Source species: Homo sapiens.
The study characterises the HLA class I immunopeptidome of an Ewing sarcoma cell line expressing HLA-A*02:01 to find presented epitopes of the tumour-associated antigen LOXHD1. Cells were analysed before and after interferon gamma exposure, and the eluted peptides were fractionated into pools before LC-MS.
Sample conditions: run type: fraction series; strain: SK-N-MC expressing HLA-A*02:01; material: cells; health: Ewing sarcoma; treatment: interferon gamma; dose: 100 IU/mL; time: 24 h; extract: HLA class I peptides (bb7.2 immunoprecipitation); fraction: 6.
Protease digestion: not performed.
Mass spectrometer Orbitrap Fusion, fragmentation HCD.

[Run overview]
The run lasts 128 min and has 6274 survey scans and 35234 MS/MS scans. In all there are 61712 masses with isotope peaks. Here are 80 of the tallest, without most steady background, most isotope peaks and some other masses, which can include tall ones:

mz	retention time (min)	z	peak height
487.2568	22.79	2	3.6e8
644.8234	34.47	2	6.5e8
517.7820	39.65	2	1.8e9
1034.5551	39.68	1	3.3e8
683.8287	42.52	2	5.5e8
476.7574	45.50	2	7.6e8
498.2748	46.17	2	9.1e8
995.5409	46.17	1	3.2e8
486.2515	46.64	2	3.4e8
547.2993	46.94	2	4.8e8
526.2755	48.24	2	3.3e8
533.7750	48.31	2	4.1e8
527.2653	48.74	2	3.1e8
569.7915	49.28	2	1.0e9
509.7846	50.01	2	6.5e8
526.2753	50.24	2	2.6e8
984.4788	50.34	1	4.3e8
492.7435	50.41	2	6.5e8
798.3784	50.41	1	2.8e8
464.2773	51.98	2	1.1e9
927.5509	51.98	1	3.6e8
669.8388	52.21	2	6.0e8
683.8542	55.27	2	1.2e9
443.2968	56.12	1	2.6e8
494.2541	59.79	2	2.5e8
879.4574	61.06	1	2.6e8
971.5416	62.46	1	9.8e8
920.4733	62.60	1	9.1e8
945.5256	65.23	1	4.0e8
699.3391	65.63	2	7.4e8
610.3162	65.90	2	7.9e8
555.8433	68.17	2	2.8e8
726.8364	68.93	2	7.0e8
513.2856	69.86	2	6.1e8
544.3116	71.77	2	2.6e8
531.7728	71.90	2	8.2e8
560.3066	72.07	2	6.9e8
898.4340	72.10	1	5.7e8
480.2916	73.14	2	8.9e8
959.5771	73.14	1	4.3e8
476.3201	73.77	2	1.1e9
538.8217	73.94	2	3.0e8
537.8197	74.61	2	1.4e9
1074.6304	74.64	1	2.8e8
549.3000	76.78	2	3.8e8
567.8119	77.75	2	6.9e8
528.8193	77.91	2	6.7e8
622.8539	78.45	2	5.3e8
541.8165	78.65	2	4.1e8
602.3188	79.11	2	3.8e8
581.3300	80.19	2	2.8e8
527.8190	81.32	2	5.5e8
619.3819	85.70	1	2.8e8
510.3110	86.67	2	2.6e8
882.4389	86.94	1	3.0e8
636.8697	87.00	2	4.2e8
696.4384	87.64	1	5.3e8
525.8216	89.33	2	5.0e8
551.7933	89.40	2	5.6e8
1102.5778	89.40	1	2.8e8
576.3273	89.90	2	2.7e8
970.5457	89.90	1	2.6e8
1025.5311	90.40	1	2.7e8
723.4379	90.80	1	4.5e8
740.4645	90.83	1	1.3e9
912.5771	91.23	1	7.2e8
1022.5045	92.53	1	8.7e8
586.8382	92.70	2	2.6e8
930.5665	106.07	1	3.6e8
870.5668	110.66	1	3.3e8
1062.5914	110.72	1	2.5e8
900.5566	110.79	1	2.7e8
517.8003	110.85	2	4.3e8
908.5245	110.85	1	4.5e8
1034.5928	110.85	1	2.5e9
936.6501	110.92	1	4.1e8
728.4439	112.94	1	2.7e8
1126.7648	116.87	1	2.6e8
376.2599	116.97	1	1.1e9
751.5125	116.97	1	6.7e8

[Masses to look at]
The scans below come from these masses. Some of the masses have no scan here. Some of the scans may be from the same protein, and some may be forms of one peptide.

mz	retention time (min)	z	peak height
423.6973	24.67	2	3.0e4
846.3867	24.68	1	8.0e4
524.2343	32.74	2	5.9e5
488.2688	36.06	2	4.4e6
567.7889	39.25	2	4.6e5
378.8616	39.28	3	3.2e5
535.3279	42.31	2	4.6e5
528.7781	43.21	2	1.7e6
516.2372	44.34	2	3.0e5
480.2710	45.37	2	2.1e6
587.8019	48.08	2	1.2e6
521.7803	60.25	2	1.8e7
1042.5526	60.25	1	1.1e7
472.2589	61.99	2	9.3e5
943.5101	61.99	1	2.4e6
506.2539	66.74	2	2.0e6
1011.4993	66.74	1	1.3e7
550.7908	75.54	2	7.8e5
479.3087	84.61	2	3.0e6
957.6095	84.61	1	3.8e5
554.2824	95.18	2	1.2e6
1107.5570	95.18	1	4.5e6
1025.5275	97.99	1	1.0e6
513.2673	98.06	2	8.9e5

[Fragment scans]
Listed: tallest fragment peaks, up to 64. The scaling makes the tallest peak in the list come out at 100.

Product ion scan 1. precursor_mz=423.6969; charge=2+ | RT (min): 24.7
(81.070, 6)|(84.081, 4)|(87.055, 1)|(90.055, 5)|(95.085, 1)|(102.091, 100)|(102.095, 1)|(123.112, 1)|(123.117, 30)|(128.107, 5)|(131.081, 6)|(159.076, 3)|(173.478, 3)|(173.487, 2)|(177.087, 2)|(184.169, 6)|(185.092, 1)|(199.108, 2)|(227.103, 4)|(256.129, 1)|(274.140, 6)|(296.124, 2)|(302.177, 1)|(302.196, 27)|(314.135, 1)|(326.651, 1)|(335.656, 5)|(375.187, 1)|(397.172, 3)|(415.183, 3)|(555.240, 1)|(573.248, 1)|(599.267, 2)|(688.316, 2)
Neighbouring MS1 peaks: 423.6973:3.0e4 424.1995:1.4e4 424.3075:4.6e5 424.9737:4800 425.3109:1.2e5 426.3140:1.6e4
Annotation:
177.087,y(2)
274.140,y(3)
227.103,b(2)
314.135,b(3)
415.183,b(4)
573.248,b(6)
159.076,y(2)-H2O
256.129,y(3)-H2O
296.124,b(3)-H2O
397.172,b(4)-H2O
555.240,b(6)-H2O
199.108,a(2)
First choice: PESTSAPAS
Probability: 0.90
Lower-ranked matches: none

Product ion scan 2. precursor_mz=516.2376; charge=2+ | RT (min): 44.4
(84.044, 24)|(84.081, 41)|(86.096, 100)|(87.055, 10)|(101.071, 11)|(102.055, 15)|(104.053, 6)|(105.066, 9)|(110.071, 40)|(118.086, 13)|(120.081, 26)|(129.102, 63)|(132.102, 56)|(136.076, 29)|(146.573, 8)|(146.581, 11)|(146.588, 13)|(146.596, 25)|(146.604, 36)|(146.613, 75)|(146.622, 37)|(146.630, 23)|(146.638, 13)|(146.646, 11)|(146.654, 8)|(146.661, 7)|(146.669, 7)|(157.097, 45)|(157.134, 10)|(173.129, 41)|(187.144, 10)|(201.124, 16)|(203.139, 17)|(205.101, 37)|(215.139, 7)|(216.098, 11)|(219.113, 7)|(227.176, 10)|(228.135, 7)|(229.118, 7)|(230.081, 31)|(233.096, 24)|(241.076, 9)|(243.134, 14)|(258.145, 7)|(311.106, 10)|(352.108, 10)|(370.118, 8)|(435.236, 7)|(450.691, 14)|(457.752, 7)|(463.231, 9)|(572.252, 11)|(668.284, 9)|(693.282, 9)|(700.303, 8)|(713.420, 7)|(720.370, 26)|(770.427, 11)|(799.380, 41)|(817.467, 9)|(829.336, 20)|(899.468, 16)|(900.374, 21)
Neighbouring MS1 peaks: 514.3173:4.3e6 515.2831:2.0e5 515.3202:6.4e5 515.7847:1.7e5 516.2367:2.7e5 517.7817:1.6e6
Annotation:
132.102,y(1)
203.139,y(2)
572.252,y(5)
799.380,y(7)
233.096,b(2)
829.336,b(7)
900.374,b(8)
450.691,b(8)(2+)
205.101,a(2)
352.108,int HCE-H2O
370.118,int HCE
84.044,imm. E-H2O
86.096,imm. L/I
101.071,imm. Q
102.055,imm. E
104.053,imm. M
110.071,imm. H
First choice: TMVQHCEAL
Probability: 0.99
Lower-ranked matches: none
Source protein: GPN-loop GTPase 3 (GPN3, Q9UHW5)

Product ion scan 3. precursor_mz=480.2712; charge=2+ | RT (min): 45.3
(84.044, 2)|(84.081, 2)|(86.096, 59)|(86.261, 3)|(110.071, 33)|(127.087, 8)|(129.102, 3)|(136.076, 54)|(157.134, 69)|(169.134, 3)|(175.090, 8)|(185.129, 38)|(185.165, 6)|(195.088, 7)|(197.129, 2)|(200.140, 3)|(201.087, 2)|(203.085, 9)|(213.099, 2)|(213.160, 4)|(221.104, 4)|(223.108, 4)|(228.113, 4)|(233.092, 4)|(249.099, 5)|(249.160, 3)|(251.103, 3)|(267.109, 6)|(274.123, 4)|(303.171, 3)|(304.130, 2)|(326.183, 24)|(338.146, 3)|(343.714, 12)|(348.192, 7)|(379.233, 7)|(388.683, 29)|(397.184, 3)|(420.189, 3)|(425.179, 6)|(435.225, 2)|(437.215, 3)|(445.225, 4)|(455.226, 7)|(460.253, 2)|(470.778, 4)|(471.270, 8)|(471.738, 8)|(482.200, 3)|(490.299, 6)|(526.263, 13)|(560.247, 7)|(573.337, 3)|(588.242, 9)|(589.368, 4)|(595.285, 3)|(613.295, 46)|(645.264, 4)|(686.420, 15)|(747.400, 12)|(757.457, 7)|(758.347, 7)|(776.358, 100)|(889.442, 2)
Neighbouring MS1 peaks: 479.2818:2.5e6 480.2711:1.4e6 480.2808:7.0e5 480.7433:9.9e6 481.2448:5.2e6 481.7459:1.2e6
Annotation:
490.299,y(4)
589.368,y(5)
686.420,y(6)
343.714,y(6)(2+)
757.457,y(7)
379.233,y(7)(2+)
203.085,b(2)
274.123,b(3)
175.090,a(2)
471.270,precursor-H2O(2+)
86.096,imm. L/I
First choice: AMAPVTTRI
Probability: 0.95
Lower-ranked matches: none
Source protein: Nuclear respiratory factor 1 (NRF1, Q16656)
Another precursor seems to contribute: ALYSAEHGL (2+), giving b(2) 185.129, y(3) 326.183, b(3) 348.192, b(4) 435.225, y(4) 455.226, y(5) 526.263, y(6) 613.295, y(7) 776.358, y(8) 889.442

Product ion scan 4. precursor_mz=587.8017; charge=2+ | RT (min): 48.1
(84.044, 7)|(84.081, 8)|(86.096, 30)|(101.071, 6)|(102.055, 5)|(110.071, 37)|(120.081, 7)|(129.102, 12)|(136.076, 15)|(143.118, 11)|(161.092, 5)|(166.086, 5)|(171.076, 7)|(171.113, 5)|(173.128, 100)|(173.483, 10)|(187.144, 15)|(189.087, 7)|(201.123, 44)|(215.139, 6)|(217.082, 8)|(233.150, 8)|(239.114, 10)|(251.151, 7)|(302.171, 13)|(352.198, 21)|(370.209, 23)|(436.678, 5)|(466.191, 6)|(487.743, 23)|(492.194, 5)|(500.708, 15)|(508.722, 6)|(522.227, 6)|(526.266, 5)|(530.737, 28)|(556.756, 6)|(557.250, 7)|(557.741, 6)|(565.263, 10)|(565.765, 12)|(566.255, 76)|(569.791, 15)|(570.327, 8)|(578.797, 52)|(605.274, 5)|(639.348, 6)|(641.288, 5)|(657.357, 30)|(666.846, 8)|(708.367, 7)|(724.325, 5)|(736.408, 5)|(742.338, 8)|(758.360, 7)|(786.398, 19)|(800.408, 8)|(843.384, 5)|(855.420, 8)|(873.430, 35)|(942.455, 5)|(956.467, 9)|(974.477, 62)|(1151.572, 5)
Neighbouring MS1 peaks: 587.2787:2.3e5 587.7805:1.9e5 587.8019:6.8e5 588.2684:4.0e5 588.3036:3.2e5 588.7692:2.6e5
Annotation:
233.150,y(2)
370.209,y(3)
570.327,y(5)
657.357,y(6)
786.398,y(7)
873.430,y(8)
974.477,y(9)
487.743,y(9)(2+)
201.123,b(2)
302.171,b(3)
605.274,b(6)
942.455,b(9)
215.139,y(2)-H2O
352.198,y(3)-H2O
639.348,y(6)-H2O
855.420,y(8)-H2O
956.467,y(9)-H2O
173.128,a(2)
578.797,precursor-H2O(2+)
161.092,int TS-CO
171.076,int TS-H2O
189.087,int TS
217.082,int SE
239.114,int HT
251.151,int IH
84.044,imm. E-H2O
86.096,imm. L/I
102.055,imm. E
110.071,imm. H
First choice: SLTSESSIHTI
Probability: 0.99
Lower-ranked matches: none
Source protein: Histone-lysine N-methyltransferase ASH1L (ASH1L, Q9NR48)

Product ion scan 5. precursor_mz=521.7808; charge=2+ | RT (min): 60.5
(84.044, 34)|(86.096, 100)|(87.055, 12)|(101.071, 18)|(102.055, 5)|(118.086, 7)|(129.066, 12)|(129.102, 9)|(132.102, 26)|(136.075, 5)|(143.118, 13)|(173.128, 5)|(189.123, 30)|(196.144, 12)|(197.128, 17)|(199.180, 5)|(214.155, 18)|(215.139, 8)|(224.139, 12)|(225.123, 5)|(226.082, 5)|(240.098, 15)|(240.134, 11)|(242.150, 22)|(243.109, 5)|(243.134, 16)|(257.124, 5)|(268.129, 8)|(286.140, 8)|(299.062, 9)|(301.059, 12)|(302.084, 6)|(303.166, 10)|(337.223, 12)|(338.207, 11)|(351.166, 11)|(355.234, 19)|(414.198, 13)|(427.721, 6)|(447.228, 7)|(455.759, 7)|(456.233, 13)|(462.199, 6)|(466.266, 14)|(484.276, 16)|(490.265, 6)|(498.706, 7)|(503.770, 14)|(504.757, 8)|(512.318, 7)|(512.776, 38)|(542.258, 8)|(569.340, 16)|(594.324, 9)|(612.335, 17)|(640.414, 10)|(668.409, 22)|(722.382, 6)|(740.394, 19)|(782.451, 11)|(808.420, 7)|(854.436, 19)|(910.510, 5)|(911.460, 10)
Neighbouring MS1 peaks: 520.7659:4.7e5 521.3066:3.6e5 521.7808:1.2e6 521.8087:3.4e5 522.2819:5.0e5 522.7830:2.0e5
Annotation:
132.102,y(1)
189.123,y(2)
303.166,y(3)
242.150,b(2)
355.234,b(3)
484.276,b(4)
612.335,b(5)
740.394,b(6)
854.436,b(7)
911.460,b(8)
286.140,y(3)-NH3
414.198,y(4)-NH3
542.258,y(5)-NH3
224.139,b(2)-H2O
225.123,b(2)-NH3
337.223,b(3)-H2O
338.207,b(3)-NH3
466.266,b(4)-H2O
594.324,b(5)-H2O
722.382,b(6)-H2O
101.071,a(1)
214.155,a(2)
512.776,precursor-H2O(2+)
215.139,int LE-CO
243.109,int QN
243.134,int LE
257.124,int QQ
84.044,imm. E-H2O
86.096,imm. L/I
87.055,imm. N
102.055,imm. E
First choice: QLLEQQNGL
Probability: 0.99
Lower-ranked matches: none
Source protein: Transportin-3 (TNPO3, Q9Y5L0)
Another precursor seems to contribute: RLLEGVNQL (2+), giving b(4) 512.318, b(5) 569.340, b(6) 668.409, b(7) 782.451, b(8) 910.510

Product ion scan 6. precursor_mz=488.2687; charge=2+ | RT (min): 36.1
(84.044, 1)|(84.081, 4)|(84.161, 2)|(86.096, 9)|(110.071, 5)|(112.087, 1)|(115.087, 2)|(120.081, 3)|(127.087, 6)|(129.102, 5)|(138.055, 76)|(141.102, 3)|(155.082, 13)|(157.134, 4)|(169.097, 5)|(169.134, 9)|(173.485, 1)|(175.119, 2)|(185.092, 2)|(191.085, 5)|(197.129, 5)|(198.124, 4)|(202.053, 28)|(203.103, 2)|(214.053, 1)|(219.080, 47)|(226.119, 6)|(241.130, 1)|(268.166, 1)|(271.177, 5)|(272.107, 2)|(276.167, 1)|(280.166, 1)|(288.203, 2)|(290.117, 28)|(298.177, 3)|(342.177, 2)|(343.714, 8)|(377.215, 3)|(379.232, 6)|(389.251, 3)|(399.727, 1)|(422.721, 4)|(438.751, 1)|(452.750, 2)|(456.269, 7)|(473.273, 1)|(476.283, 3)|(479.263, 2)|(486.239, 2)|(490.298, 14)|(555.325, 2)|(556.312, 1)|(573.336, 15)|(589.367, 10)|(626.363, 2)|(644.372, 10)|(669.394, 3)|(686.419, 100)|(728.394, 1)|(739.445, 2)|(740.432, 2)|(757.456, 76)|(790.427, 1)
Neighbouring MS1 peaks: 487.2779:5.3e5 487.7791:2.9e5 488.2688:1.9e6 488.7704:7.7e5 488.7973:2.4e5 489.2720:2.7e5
Relative to scan 3, the neutral mass is about 16.00 Da heavier. The peaks in common include that scan's y(4), y(5), y(6), y(6)(2+), y(7) and y(7)(2+). Shifted by that mass: that scan's b(2) to 219.080, b(3) to 290.117.
Annotation:
288.203,y(2)
389.251,y(3)
490.298,y(4)
589.367,y(5)
686.419,y(6)
343.714,y(6)(2+)
757.456,y(7)
379.232,y(7)(2+)
452.750,y(8)(2+)
219.080,b(2)
290.117,b(3)
486.239,b(5)
422.721,b(8)(2+)
271.177,y(2)-NH3
473.273,y(4)-NH3
669.394,y(6)-NH3
739.445,y(7)-H2O
740.432,y(7)-NH3
155.082,b(2)-CH4SO
226.119,b(3)-CH4SO
272.107,b(3)-H2O
191.085,a(2)
456.269,precursor-CH4SO(2+)
479.263,precursor-H2O(2+)
141.102,int AP-CO
169.097,int AP
169.134,int PV-CO
185.092,int TT-H2O
197.129,int PV
203.103,int TT
268.166,int APV
280.166,int PVT-H2O
298.177,int PVT
555.325,int PVTTR
86.096,imm. L/I
112.087,imm. R-NH3
First choice: AM[Oxidation]APVTTRI
Probability: 0.99
Lower-ranked matches: none
Source protein: Nuclear respiratory factor 1 (NRF1, Q16656)

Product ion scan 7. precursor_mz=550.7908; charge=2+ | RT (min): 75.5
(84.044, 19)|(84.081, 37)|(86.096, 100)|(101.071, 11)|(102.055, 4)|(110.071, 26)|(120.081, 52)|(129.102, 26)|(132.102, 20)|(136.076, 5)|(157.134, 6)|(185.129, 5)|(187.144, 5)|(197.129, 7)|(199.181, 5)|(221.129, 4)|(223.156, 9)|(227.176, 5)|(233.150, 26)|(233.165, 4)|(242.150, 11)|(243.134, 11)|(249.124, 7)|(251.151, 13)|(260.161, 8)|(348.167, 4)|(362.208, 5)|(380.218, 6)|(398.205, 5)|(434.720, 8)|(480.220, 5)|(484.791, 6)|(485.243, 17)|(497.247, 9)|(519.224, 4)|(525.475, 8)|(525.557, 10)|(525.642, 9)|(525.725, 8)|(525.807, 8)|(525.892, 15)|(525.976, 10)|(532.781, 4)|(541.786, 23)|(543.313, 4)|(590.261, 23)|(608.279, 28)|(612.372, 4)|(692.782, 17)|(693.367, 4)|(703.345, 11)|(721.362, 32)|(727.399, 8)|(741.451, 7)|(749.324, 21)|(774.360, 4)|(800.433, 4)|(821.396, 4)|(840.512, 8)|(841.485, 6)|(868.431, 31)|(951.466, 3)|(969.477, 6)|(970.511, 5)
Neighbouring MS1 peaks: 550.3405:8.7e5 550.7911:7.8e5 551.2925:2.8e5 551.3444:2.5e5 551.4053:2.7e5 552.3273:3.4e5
Annotation:
132.102,y(1)
233.150,y(2)
380.218,y(3)
251.151,b(2)
480.220,b(4)
608.279,b(5)
721.362,b(6)
868.431,b(7)
434.720,b(7)(2+)
969.477,b(8)
485.243,b(8)(2+)
362.208,y(3)-H2O
348.167,b(3)-H2O
951.466,b(8)-H2O
223.156,a(2)
693.367,a(6)
541.786,precursor-H2O(2+)
221.129,int FT-CO
242.150,int QI
249.124,int FT
84.044,imm. Q-NH3
86.096,imm. L/I
101.071,imm. Q
110.071,imm. H
120.081,imm. F
First choice: HLDNQIFTI
Probability: 0.99
Lower-ranked matches: none
Source protein: Extracellular matrix organizing protein FRAS1 (FRAS1, Q86XX4)

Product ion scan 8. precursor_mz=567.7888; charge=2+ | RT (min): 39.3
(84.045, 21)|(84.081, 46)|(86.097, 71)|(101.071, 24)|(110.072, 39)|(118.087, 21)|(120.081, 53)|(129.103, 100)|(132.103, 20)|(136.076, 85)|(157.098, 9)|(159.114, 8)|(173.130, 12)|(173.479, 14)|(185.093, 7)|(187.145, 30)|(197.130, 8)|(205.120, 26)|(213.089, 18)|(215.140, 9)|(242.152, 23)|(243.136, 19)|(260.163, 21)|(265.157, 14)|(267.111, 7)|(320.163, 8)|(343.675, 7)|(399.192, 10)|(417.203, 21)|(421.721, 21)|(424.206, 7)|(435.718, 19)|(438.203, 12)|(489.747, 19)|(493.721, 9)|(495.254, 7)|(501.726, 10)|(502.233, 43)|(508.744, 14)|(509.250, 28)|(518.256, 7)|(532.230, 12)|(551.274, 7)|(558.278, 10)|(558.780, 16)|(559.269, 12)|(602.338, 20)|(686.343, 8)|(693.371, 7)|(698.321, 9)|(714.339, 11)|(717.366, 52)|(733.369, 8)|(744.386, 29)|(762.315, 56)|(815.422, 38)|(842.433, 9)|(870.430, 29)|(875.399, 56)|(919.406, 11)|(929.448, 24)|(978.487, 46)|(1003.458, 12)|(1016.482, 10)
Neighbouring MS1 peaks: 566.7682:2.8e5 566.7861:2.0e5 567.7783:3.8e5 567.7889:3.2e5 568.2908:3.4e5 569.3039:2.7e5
Annotation:
118.087,y(1)
265.157,y(2)
744.386,y(6)
815.422,y(7)
978.487,y(8)
489.747,y(8)(2+)
157.098,b(2)
320.163,b(3)
733.369,b(7)
870.430,b(8)
435.718,b(8)(2+)
509.250,b(9)(2+)
129.103,a(2)
842.433,a(8)
84.045,imm. E-H2O
110.072,imm. H
120.081,imm. F
136.076,imm. Y
First choice: GVYAGREHFV
Probability: 0.99
Lower-ranked matches: none
Source protein: Melanoma-associated antigen C2 (MAGEC2, Q9UBF1)
Another precursor seems to contribute: KLM[Oxidation]NVDPDSV (2+), giving y(2) 205.120, y(4) 417.203, y(5) 532.230, b(5) 602.338, b(6) 717.366, b(8) 929.448, b(9) 1016.482

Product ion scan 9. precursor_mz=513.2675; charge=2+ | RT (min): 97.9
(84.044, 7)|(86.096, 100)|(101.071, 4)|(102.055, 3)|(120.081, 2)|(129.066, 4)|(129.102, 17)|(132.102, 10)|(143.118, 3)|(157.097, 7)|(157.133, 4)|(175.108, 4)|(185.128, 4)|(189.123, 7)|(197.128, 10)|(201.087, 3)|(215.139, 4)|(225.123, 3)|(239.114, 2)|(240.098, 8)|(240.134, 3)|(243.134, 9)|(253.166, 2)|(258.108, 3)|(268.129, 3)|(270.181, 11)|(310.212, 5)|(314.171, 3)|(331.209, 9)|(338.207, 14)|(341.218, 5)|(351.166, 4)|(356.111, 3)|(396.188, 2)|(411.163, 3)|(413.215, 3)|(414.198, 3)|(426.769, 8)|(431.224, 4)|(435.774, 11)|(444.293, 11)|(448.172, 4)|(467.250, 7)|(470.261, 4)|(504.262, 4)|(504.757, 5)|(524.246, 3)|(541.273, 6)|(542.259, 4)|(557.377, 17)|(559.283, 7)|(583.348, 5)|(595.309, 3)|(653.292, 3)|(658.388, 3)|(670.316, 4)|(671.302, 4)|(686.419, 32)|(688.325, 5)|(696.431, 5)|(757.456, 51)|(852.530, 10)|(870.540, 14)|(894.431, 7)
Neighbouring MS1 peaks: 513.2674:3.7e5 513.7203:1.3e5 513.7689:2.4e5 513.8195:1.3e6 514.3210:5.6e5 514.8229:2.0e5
Against scan 5, the neutral mass is about 17.03 Da lighter. Shared peaks include scan 5's y(1) and y(2). Shifted by that mass: scan 5's b(2) to 225.123, b(3) to 338.207, b(4) to 467.250, b(5) to 595.309, b(8) to 894.431.
Annotation:
132.102,y(1)
189.123,y(2)
431.224,y(4)
559.283,y(5)
688.325,y(6)
225.123,b(2)
338.207,b(3)
467.250,b(4)
595.309,b(5)
894.431,b(8)
413.215,y(4)-H2O
414.198,y(4)-NH3
542.259,y(5)-NH3
670.316,y(6)-H2O
671.302,y(6)-NH3
84.044,a(1)
197.128,a(2)
310.212,a(3)
504.262,precursor-H2O(2+)
504.757,precursor-NH3(2+)
86.096,imm. L/I
101.071,imm. Q
102.055,imm. E
First choice: [Gln->pyro-Glu]-QLLEQQNGL
Probability: 0.99
Lower-ranked matches: none
Source protein: Transportin-3 (TNPO3, Q9Y5L0)

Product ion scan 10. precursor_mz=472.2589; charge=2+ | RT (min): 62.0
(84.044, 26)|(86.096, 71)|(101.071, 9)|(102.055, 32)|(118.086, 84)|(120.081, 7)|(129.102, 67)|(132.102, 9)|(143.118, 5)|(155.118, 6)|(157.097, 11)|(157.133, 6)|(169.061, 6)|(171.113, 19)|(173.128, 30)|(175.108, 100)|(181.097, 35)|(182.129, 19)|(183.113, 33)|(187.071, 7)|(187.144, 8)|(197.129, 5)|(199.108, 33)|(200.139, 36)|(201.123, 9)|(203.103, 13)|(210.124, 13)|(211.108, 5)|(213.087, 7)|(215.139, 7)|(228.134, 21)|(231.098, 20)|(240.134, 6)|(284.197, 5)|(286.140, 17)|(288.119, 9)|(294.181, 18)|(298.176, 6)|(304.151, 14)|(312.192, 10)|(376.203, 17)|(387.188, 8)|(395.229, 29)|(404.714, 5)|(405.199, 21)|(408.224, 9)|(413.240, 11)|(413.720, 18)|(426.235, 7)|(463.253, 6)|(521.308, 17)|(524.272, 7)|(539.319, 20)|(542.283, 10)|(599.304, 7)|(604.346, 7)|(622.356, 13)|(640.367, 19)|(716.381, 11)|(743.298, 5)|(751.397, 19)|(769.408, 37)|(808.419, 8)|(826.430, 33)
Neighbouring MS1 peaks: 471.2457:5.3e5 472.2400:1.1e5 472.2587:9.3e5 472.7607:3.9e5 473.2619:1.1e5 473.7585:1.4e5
Annotation:
118.086,y(1)
175.108,y(2)
304.151,y(3)
405.199,y(4)
716.381,y(7)
228.134,b(2)
426.235,b(4)
539.319,b(5)
640.367,b(6)
769.408,b(7)
826.430,b(8)
157.097,y(2)-H2O
286.140,y(3)-H2O
387.188,y(4)-H2O
210.124,b(2)-H2O
211.108,b(2)-NH3
408.224,b(4)-H2O
521.308,b(5)-H2O
622.356,b(6)-H2O
751.397,b(7)-H2O
808.419,b(8)-H2O
101.071,a(1)
200.139,a(2)
463.253,precursor-H2O(2+)
169.061,int EG-H2O
171.113,int PT-CO
181.097,int PT-H2O
187.071,int EG
187.144,int TI-CO
197.129,int VP
199.108,int PT
203.103,int TE-CO
213.087,int TE-H2O
215.139,int TI
231.098,int TE
288.119,int TEG
294.181,int PTI-H2O
298.176,int VPT
312.192,int PTI
413.240,int PTIT
542.283,int PTITE
599.304,int PTITEG
84.044,imm. E-H2O
86.096,imm. L/I
102.055,imm. E
First choice: QVPTITEGV
Probability: 0.99
Lower-ranked matches: none
Source protein: Stalled ribosome sensor GCN1 (GCN1, Q92616)

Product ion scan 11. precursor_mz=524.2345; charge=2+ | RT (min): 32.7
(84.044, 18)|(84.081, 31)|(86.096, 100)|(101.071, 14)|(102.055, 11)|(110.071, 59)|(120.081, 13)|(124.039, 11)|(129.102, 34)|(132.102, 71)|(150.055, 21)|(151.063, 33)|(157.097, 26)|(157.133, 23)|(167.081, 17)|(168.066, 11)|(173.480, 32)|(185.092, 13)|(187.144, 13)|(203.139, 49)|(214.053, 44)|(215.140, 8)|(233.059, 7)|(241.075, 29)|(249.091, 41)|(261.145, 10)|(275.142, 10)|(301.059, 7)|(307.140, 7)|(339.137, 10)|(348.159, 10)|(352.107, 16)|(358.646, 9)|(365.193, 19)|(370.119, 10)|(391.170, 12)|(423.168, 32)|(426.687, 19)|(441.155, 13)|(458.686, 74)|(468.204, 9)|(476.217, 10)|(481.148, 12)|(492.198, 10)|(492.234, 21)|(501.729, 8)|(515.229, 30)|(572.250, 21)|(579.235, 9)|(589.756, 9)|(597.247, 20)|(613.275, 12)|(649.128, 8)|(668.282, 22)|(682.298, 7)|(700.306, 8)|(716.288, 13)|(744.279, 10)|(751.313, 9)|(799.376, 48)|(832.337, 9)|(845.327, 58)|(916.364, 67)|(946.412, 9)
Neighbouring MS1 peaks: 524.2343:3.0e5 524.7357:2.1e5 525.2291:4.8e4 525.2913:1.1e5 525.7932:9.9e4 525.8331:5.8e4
Compared with scan 2, this peptide measures about 15.99 Da heavier. Shared peaks include that scan's y(1), y(2), y(5) and y(7). Shifted by that mass, divided by the ion's charge: that scan's b(2) to 249.091, b(7) to 845.327, b(8) to 916.364, b(8)(2+) to 458.686.
Annotation:
132.102,y(1)
203.139,y(2)
572.250,y(5)
700.306,y(6)
799.376,y(7)
946.412,y(8)
249.091,b(2)
348.159,b(3)
476.217,b(4)
613.275,b(5)
307.140,b(5)(2+)
716.288,b(6)
358.646,b(6)(2+)
845.327,b(7)
423.168,b(7)(2+)
916.364,b(8)
458.686,b(8)(2+)
682.298,y(6)-H2O
185.092,b(2)-CH4SO
492.234,precursor-CH4SO(2+)
515.229,precursor-H2O(2+)
233.059,int CE
241.075,int HC
352.107,int HCE-H2O
365.193,int VQH
370.119,int HCE
441.155,int HCEA
468.204,int VQHC
84.044,imm. E-H2O
86.096,imm. L/I
101.071,imm. Q
102.055,imm. E
110.071,imm. H
First choice: TM[Oxidation]VQHCEAL
Probability: 0.99
Lower-ranked matches: none
Source protein: GPN-loop GTPase 3 (GPN3, Q9UHW5)

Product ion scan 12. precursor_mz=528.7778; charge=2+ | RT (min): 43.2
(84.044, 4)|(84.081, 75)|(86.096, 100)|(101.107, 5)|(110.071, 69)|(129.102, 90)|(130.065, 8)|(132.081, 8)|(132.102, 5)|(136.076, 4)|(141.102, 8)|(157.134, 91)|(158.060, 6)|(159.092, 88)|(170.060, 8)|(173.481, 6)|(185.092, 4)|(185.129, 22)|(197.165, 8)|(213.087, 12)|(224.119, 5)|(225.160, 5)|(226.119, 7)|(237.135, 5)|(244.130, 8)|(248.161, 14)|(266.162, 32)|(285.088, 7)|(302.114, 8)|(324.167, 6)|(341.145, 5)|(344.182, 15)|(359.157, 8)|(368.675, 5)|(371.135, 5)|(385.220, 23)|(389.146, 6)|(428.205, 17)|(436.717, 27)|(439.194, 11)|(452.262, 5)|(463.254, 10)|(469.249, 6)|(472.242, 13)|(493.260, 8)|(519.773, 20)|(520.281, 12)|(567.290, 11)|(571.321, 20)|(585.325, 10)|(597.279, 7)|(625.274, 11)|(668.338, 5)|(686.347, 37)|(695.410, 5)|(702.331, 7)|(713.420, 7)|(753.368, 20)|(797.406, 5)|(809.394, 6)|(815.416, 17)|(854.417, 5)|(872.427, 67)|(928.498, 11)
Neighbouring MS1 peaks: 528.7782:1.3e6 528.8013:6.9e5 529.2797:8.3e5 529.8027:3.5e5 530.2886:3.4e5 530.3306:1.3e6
Annotation:
248.161,y(2)
385.220,y(3)
571.321,y(5)
686.347,y(6)
872.427,y(7)
436.717,y(7)(2+)
493.260,y(8)(2+)
185.129,b(2)
809.394,b(7)
469.249,b(8)(2+)
668.338,y(6)-H2O
854.417,y(7)-H2O
428.205,y(7)-NH3(2+)
157.134,a(2)
519.773,precursor-H2O(2+)
237.135,int VH
266.162,int HK
302.114,int WD
324.167,int SVH
371.135,int WDS-H2O
389.146,int WDS
439.194,int DSVH
452.262,int SVHK
84.081,imm. K-NH3
86.096,imm. L/I
101.107,imm. K
110.071,imm. H
159.092,imm. W
First choice: ALWDSVHKT
Probability: 0.99
Lower-ranked matches: none
Source protein: Centromere protein L (CENPL, Q8N0S6)
Another precursor seems to contribute: KLLDKDPDL (2+), giving y(1) 132.102, y(3) 344.182, y(6) 702.331, b(6) 713.420, y(7) 815.416, y(8) 928.498

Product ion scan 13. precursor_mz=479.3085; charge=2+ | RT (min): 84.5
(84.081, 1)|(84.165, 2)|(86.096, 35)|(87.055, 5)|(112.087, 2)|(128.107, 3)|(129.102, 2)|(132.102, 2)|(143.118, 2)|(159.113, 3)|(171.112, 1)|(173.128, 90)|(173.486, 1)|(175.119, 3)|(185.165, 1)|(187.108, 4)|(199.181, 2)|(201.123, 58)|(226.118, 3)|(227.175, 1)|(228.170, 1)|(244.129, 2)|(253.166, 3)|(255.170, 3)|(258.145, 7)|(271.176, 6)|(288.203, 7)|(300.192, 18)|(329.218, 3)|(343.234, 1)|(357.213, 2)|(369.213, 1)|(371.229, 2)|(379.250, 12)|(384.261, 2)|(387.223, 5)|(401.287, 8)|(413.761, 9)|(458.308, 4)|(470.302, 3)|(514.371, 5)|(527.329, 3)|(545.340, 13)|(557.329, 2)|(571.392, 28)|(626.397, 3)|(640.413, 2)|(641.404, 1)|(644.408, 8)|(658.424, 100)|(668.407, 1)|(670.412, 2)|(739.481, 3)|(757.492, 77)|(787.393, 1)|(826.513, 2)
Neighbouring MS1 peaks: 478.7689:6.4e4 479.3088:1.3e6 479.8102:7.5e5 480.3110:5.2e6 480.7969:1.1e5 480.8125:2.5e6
Annotation:
132.102,y(1)
288.203,y(2)
401.287,y(3)
514.371,y(4)
571.392,y(5)
658.424,y(6)
757.492,y(7)
379.250,y(7)(2+)
201.123,b(2)
300.192,b(3)
387.223,b(4)
557.329,b(6)
670.412,b(7)
826.513,b(8)
413.761,b(8)(2+)
271.176,y(2)-NH3
384.261,y(3)-NH3
640.413,y(6)-H2O
641.404,y(6)-NH3
739.481,y(7)-H2O
369.213,b(4)-H2O
173.128,a(2)
470.302,precursor-H2O(2+)
143.118,int GL-CO
159.113,int VS-CO
171.112,int GL
187.108,int VS
199.181,int LI-CO
226.118,int VSG-H2O
227.175,int LI
244.129,int VSG
258.145,int SGL
357.213,int LVSG
371.229,int SGLI
86.096,imm. L/I
112.087,imm. R-NH3
First choice: SLVSGLIRL
Probability: 0.99
Lower-ranked matches: none
Source protein: Stalled ribosome sensor GCN1 (GCN1, Q92616)

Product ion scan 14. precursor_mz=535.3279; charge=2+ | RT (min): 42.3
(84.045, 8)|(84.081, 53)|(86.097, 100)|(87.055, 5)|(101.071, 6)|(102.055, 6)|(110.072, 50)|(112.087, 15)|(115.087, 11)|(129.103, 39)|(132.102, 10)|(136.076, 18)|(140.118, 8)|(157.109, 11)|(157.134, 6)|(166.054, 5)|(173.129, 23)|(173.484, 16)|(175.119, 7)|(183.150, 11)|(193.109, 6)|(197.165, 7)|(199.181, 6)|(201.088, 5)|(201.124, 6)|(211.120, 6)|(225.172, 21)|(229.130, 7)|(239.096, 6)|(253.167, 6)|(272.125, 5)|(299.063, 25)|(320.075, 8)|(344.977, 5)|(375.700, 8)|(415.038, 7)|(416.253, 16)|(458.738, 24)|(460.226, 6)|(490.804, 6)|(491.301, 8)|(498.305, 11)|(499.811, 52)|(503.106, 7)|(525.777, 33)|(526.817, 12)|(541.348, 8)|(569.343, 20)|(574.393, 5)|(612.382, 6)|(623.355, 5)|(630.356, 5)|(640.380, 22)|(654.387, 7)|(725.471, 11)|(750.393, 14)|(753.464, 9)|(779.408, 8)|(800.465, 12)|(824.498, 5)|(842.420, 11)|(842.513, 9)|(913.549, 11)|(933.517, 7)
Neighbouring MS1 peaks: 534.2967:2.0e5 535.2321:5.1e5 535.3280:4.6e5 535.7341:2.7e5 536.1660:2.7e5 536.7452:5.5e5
Annotation:
630.356,y(6)
800.465,y(8)
913.549,y(9)
569.343,b(5)
640.380,b(6)
753.464,b(7)
824.498,b(8)
490.804,b(9)(2+)
229.130,y(2)-NH3
253.167,b(2)-NH3
623.355,b(6)-NH3
541.348,a(5)
612.382,a(6)
725.471,a(7)
526.817,precursor-NH3(2+)
272.125,int AEA
84.045,imm. E-H2O
86.097,imm. L/I
102.055,imm. E
112.087,imm. R-NH3
First choice: RIVAEAIARA
Probability: 0.99
Lower-ranked matches: none
Source protein: Chromodomain-helicase-DNA-binding protein 8 (CHD8, Q9HCK8)

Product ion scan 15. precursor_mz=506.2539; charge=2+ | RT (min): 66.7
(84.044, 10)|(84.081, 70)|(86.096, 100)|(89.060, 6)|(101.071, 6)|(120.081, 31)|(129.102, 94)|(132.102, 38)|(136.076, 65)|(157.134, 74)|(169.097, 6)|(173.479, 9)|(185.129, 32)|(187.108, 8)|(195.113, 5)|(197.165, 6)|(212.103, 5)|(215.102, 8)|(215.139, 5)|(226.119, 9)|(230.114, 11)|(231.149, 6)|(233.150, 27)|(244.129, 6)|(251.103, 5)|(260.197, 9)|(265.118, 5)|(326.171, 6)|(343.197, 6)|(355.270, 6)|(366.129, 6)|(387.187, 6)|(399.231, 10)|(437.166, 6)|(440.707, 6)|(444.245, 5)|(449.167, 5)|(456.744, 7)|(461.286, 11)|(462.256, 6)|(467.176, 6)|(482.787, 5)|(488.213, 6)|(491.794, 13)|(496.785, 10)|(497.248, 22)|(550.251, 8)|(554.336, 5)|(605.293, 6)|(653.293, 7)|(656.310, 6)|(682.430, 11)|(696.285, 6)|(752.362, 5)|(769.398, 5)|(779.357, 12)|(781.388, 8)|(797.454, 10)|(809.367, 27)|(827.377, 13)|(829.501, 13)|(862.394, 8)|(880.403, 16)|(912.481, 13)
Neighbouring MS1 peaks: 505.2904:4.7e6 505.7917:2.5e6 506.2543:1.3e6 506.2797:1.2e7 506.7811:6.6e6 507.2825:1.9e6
Annotation:
132.102,y(1)
233.150,y(2)
462.256,y(4)
827.377,y(7)
185.129,b(2)
387.187,b(4)
550.251,b(5)
779.357,b(7)
880.403,b(8)
215.139,y(2)-H2O
343.197,y(3)-H2O
444.245,y(4)-H2O
809.367,y(7)-H2O
862.394,b(8)-H2O
157.134,a(2)
497.248,precursor-H2O(2+)
212.103,int TQ-H2O
230.114,int TQ
265.118,int YT
366.129,int SDY
467.176,int SDYT
84.044,imm. Q-NH3
86.096,imm. L/I
101.071,imm. Q
136.076,imm. Y
First choice: AISDYTQTL
Probability: 0.99
Lower-ranked matches: none
Source protein: Heparan sulfate glucosamine 3-O-sulfotransferase 3A1 (HS3ST3A1, Q9Y663) (or a close relative)

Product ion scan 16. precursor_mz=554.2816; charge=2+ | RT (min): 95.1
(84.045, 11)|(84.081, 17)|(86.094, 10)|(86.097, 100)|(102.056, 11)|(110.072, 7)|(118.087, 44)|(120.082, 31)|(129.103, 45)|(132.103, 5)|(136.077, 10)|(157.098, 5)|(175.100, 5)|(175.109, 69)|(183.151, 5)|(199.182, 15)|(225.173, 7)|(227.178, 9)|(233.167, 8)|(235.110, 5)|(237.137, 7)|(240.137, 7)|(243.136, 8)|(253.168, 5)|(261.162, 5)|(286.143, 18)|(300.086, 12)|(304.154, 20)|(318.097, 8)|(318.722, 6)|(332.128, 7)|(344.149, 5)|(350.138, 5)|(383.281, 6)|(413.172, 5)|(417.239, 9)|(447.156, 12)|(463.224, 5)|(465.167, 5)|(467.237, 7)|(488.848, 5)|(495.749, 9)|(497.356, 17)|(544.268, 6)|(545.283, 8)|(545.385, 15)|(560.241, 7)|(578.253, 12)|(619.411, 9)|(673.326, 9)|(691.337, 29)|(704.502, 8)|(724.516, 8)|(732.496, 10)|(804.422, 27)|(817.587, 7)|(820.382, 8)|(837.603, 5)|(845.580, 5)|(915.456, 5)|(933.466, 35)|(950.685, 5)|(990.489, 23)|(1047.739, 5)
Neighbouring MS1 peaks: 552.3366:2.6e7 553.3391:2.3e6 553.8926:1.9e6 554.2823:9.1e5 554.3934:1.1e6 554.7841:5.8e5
Annotation:
118.087,y(1)
175.109,y(2)
304.154,y(3)
417.239,y(4)
227.178,b(2)
544.268,b(5)
691.337,b(6)
804.422,b(7)
933.466,b(8)
990.489,b(9)
157.098,y(2)-H2O
286.143,y(3)-H2O
673.326,b(6)-H2O
915.456,b(8)-H2O
199.182,a(2)
545.283,precursor-H2O(2+)
233.167,int FI-CO
235.110,int SF
243.136,int IE
261.162,int FI
300.086,int DDS-H2O
318.097,int DDS
332.128,int DSF-H2O
344.149,int LDD
350.138,int DSF
463.224,int DSFI
465.167,int DDSF
84.045,imm. E-H2O
86.097,imm. L/I
102.056,imm. E
120.082,imm. F
First choice: ILDDSFIEGV
Probability: 0.99
Lower-ranked matches: none
Source protein: Palmitoyltransferase ZDHHC6 (ZDHHC6, Q9H6R6)

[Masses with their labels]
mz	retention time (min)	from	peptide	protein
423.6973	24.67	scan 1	PESTSAPAS	-
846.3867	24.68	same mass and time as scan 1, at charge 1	PESTSAPAS	-
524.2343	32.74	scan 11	TM[Oxidation]VQHCEAL	GPN3
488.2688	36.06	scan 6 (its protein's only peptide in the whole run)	AM[Oxidation]APVTTRI	NRF1 (rests on one peptide)
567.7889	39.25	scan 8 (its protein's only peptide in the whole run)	GVYAGREHFV	MAGEC2 (rests on one peptide)
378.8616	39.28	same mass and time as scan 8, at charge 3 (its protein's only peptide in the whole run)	GVYAGREHFV	MAGEC2 (rests on one peptide)
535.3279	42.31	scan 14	RIVAEAIARA	CHD8
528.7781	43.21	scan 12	ALWDSVHKT	CENPL
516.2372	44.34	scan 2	TMVQHCEAL	GPN3
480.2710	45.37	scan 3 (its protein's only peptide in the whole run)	AMAPVTTRI	NRF1 (rests on one peptide)
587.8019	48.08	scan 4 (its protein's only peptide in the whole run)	SLTSESSIHTI	ASH1L (rests on one peptide)
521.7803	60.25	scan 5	QLLEQQNGL	TNPO3
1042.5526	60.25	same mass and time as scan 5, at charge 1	QLLEQQNGL	TNPO3
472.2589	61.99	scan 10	QVPTITEGV	GCN1
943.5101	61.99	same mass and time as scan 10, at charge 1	QVPTITEGV	GCN1
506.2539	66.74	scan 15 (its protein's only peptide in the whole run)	AISDYTQTL	HS3ST3A1 (or a close relative) (rests on one peptide)
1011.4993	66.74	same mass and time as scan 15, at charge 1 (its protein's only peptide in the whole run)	AISDYTQTL	HS3ST3A1 (or a close relative) (rests on one peptide)
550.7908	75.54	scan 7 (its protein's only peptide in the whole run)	HLDNQIFTI	FRAS1 (rests on one peptide)
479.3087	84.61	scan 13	SLVSGLIRL	GCN1
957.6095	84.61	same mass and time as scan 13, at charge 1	SLVSGLIRL	GCN1
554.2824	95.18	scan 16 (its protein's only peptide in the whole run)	ILDDSFIEGV	ZDHHC6 (rests on one peptide)
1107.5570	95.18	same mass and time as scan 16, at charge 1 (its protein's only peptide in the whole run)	ILDDSFIEGV	ZDHHC6 (rests on one peptide)
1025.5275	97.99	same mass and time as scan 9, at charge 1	[Gln->pyro-Glu]-QLLEQQNGL	TNPO3
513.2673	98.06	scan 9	[Gln->pyro-Glu]-QLLEQQNGL	TNPO3

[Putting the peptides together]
- Scans 10 and 13: 2 peptides of Stalled ribosome sensor GCN1 (GCN1, Q92616). These scans cover residues 482-490 and 2192-2200 of its 2671 residues.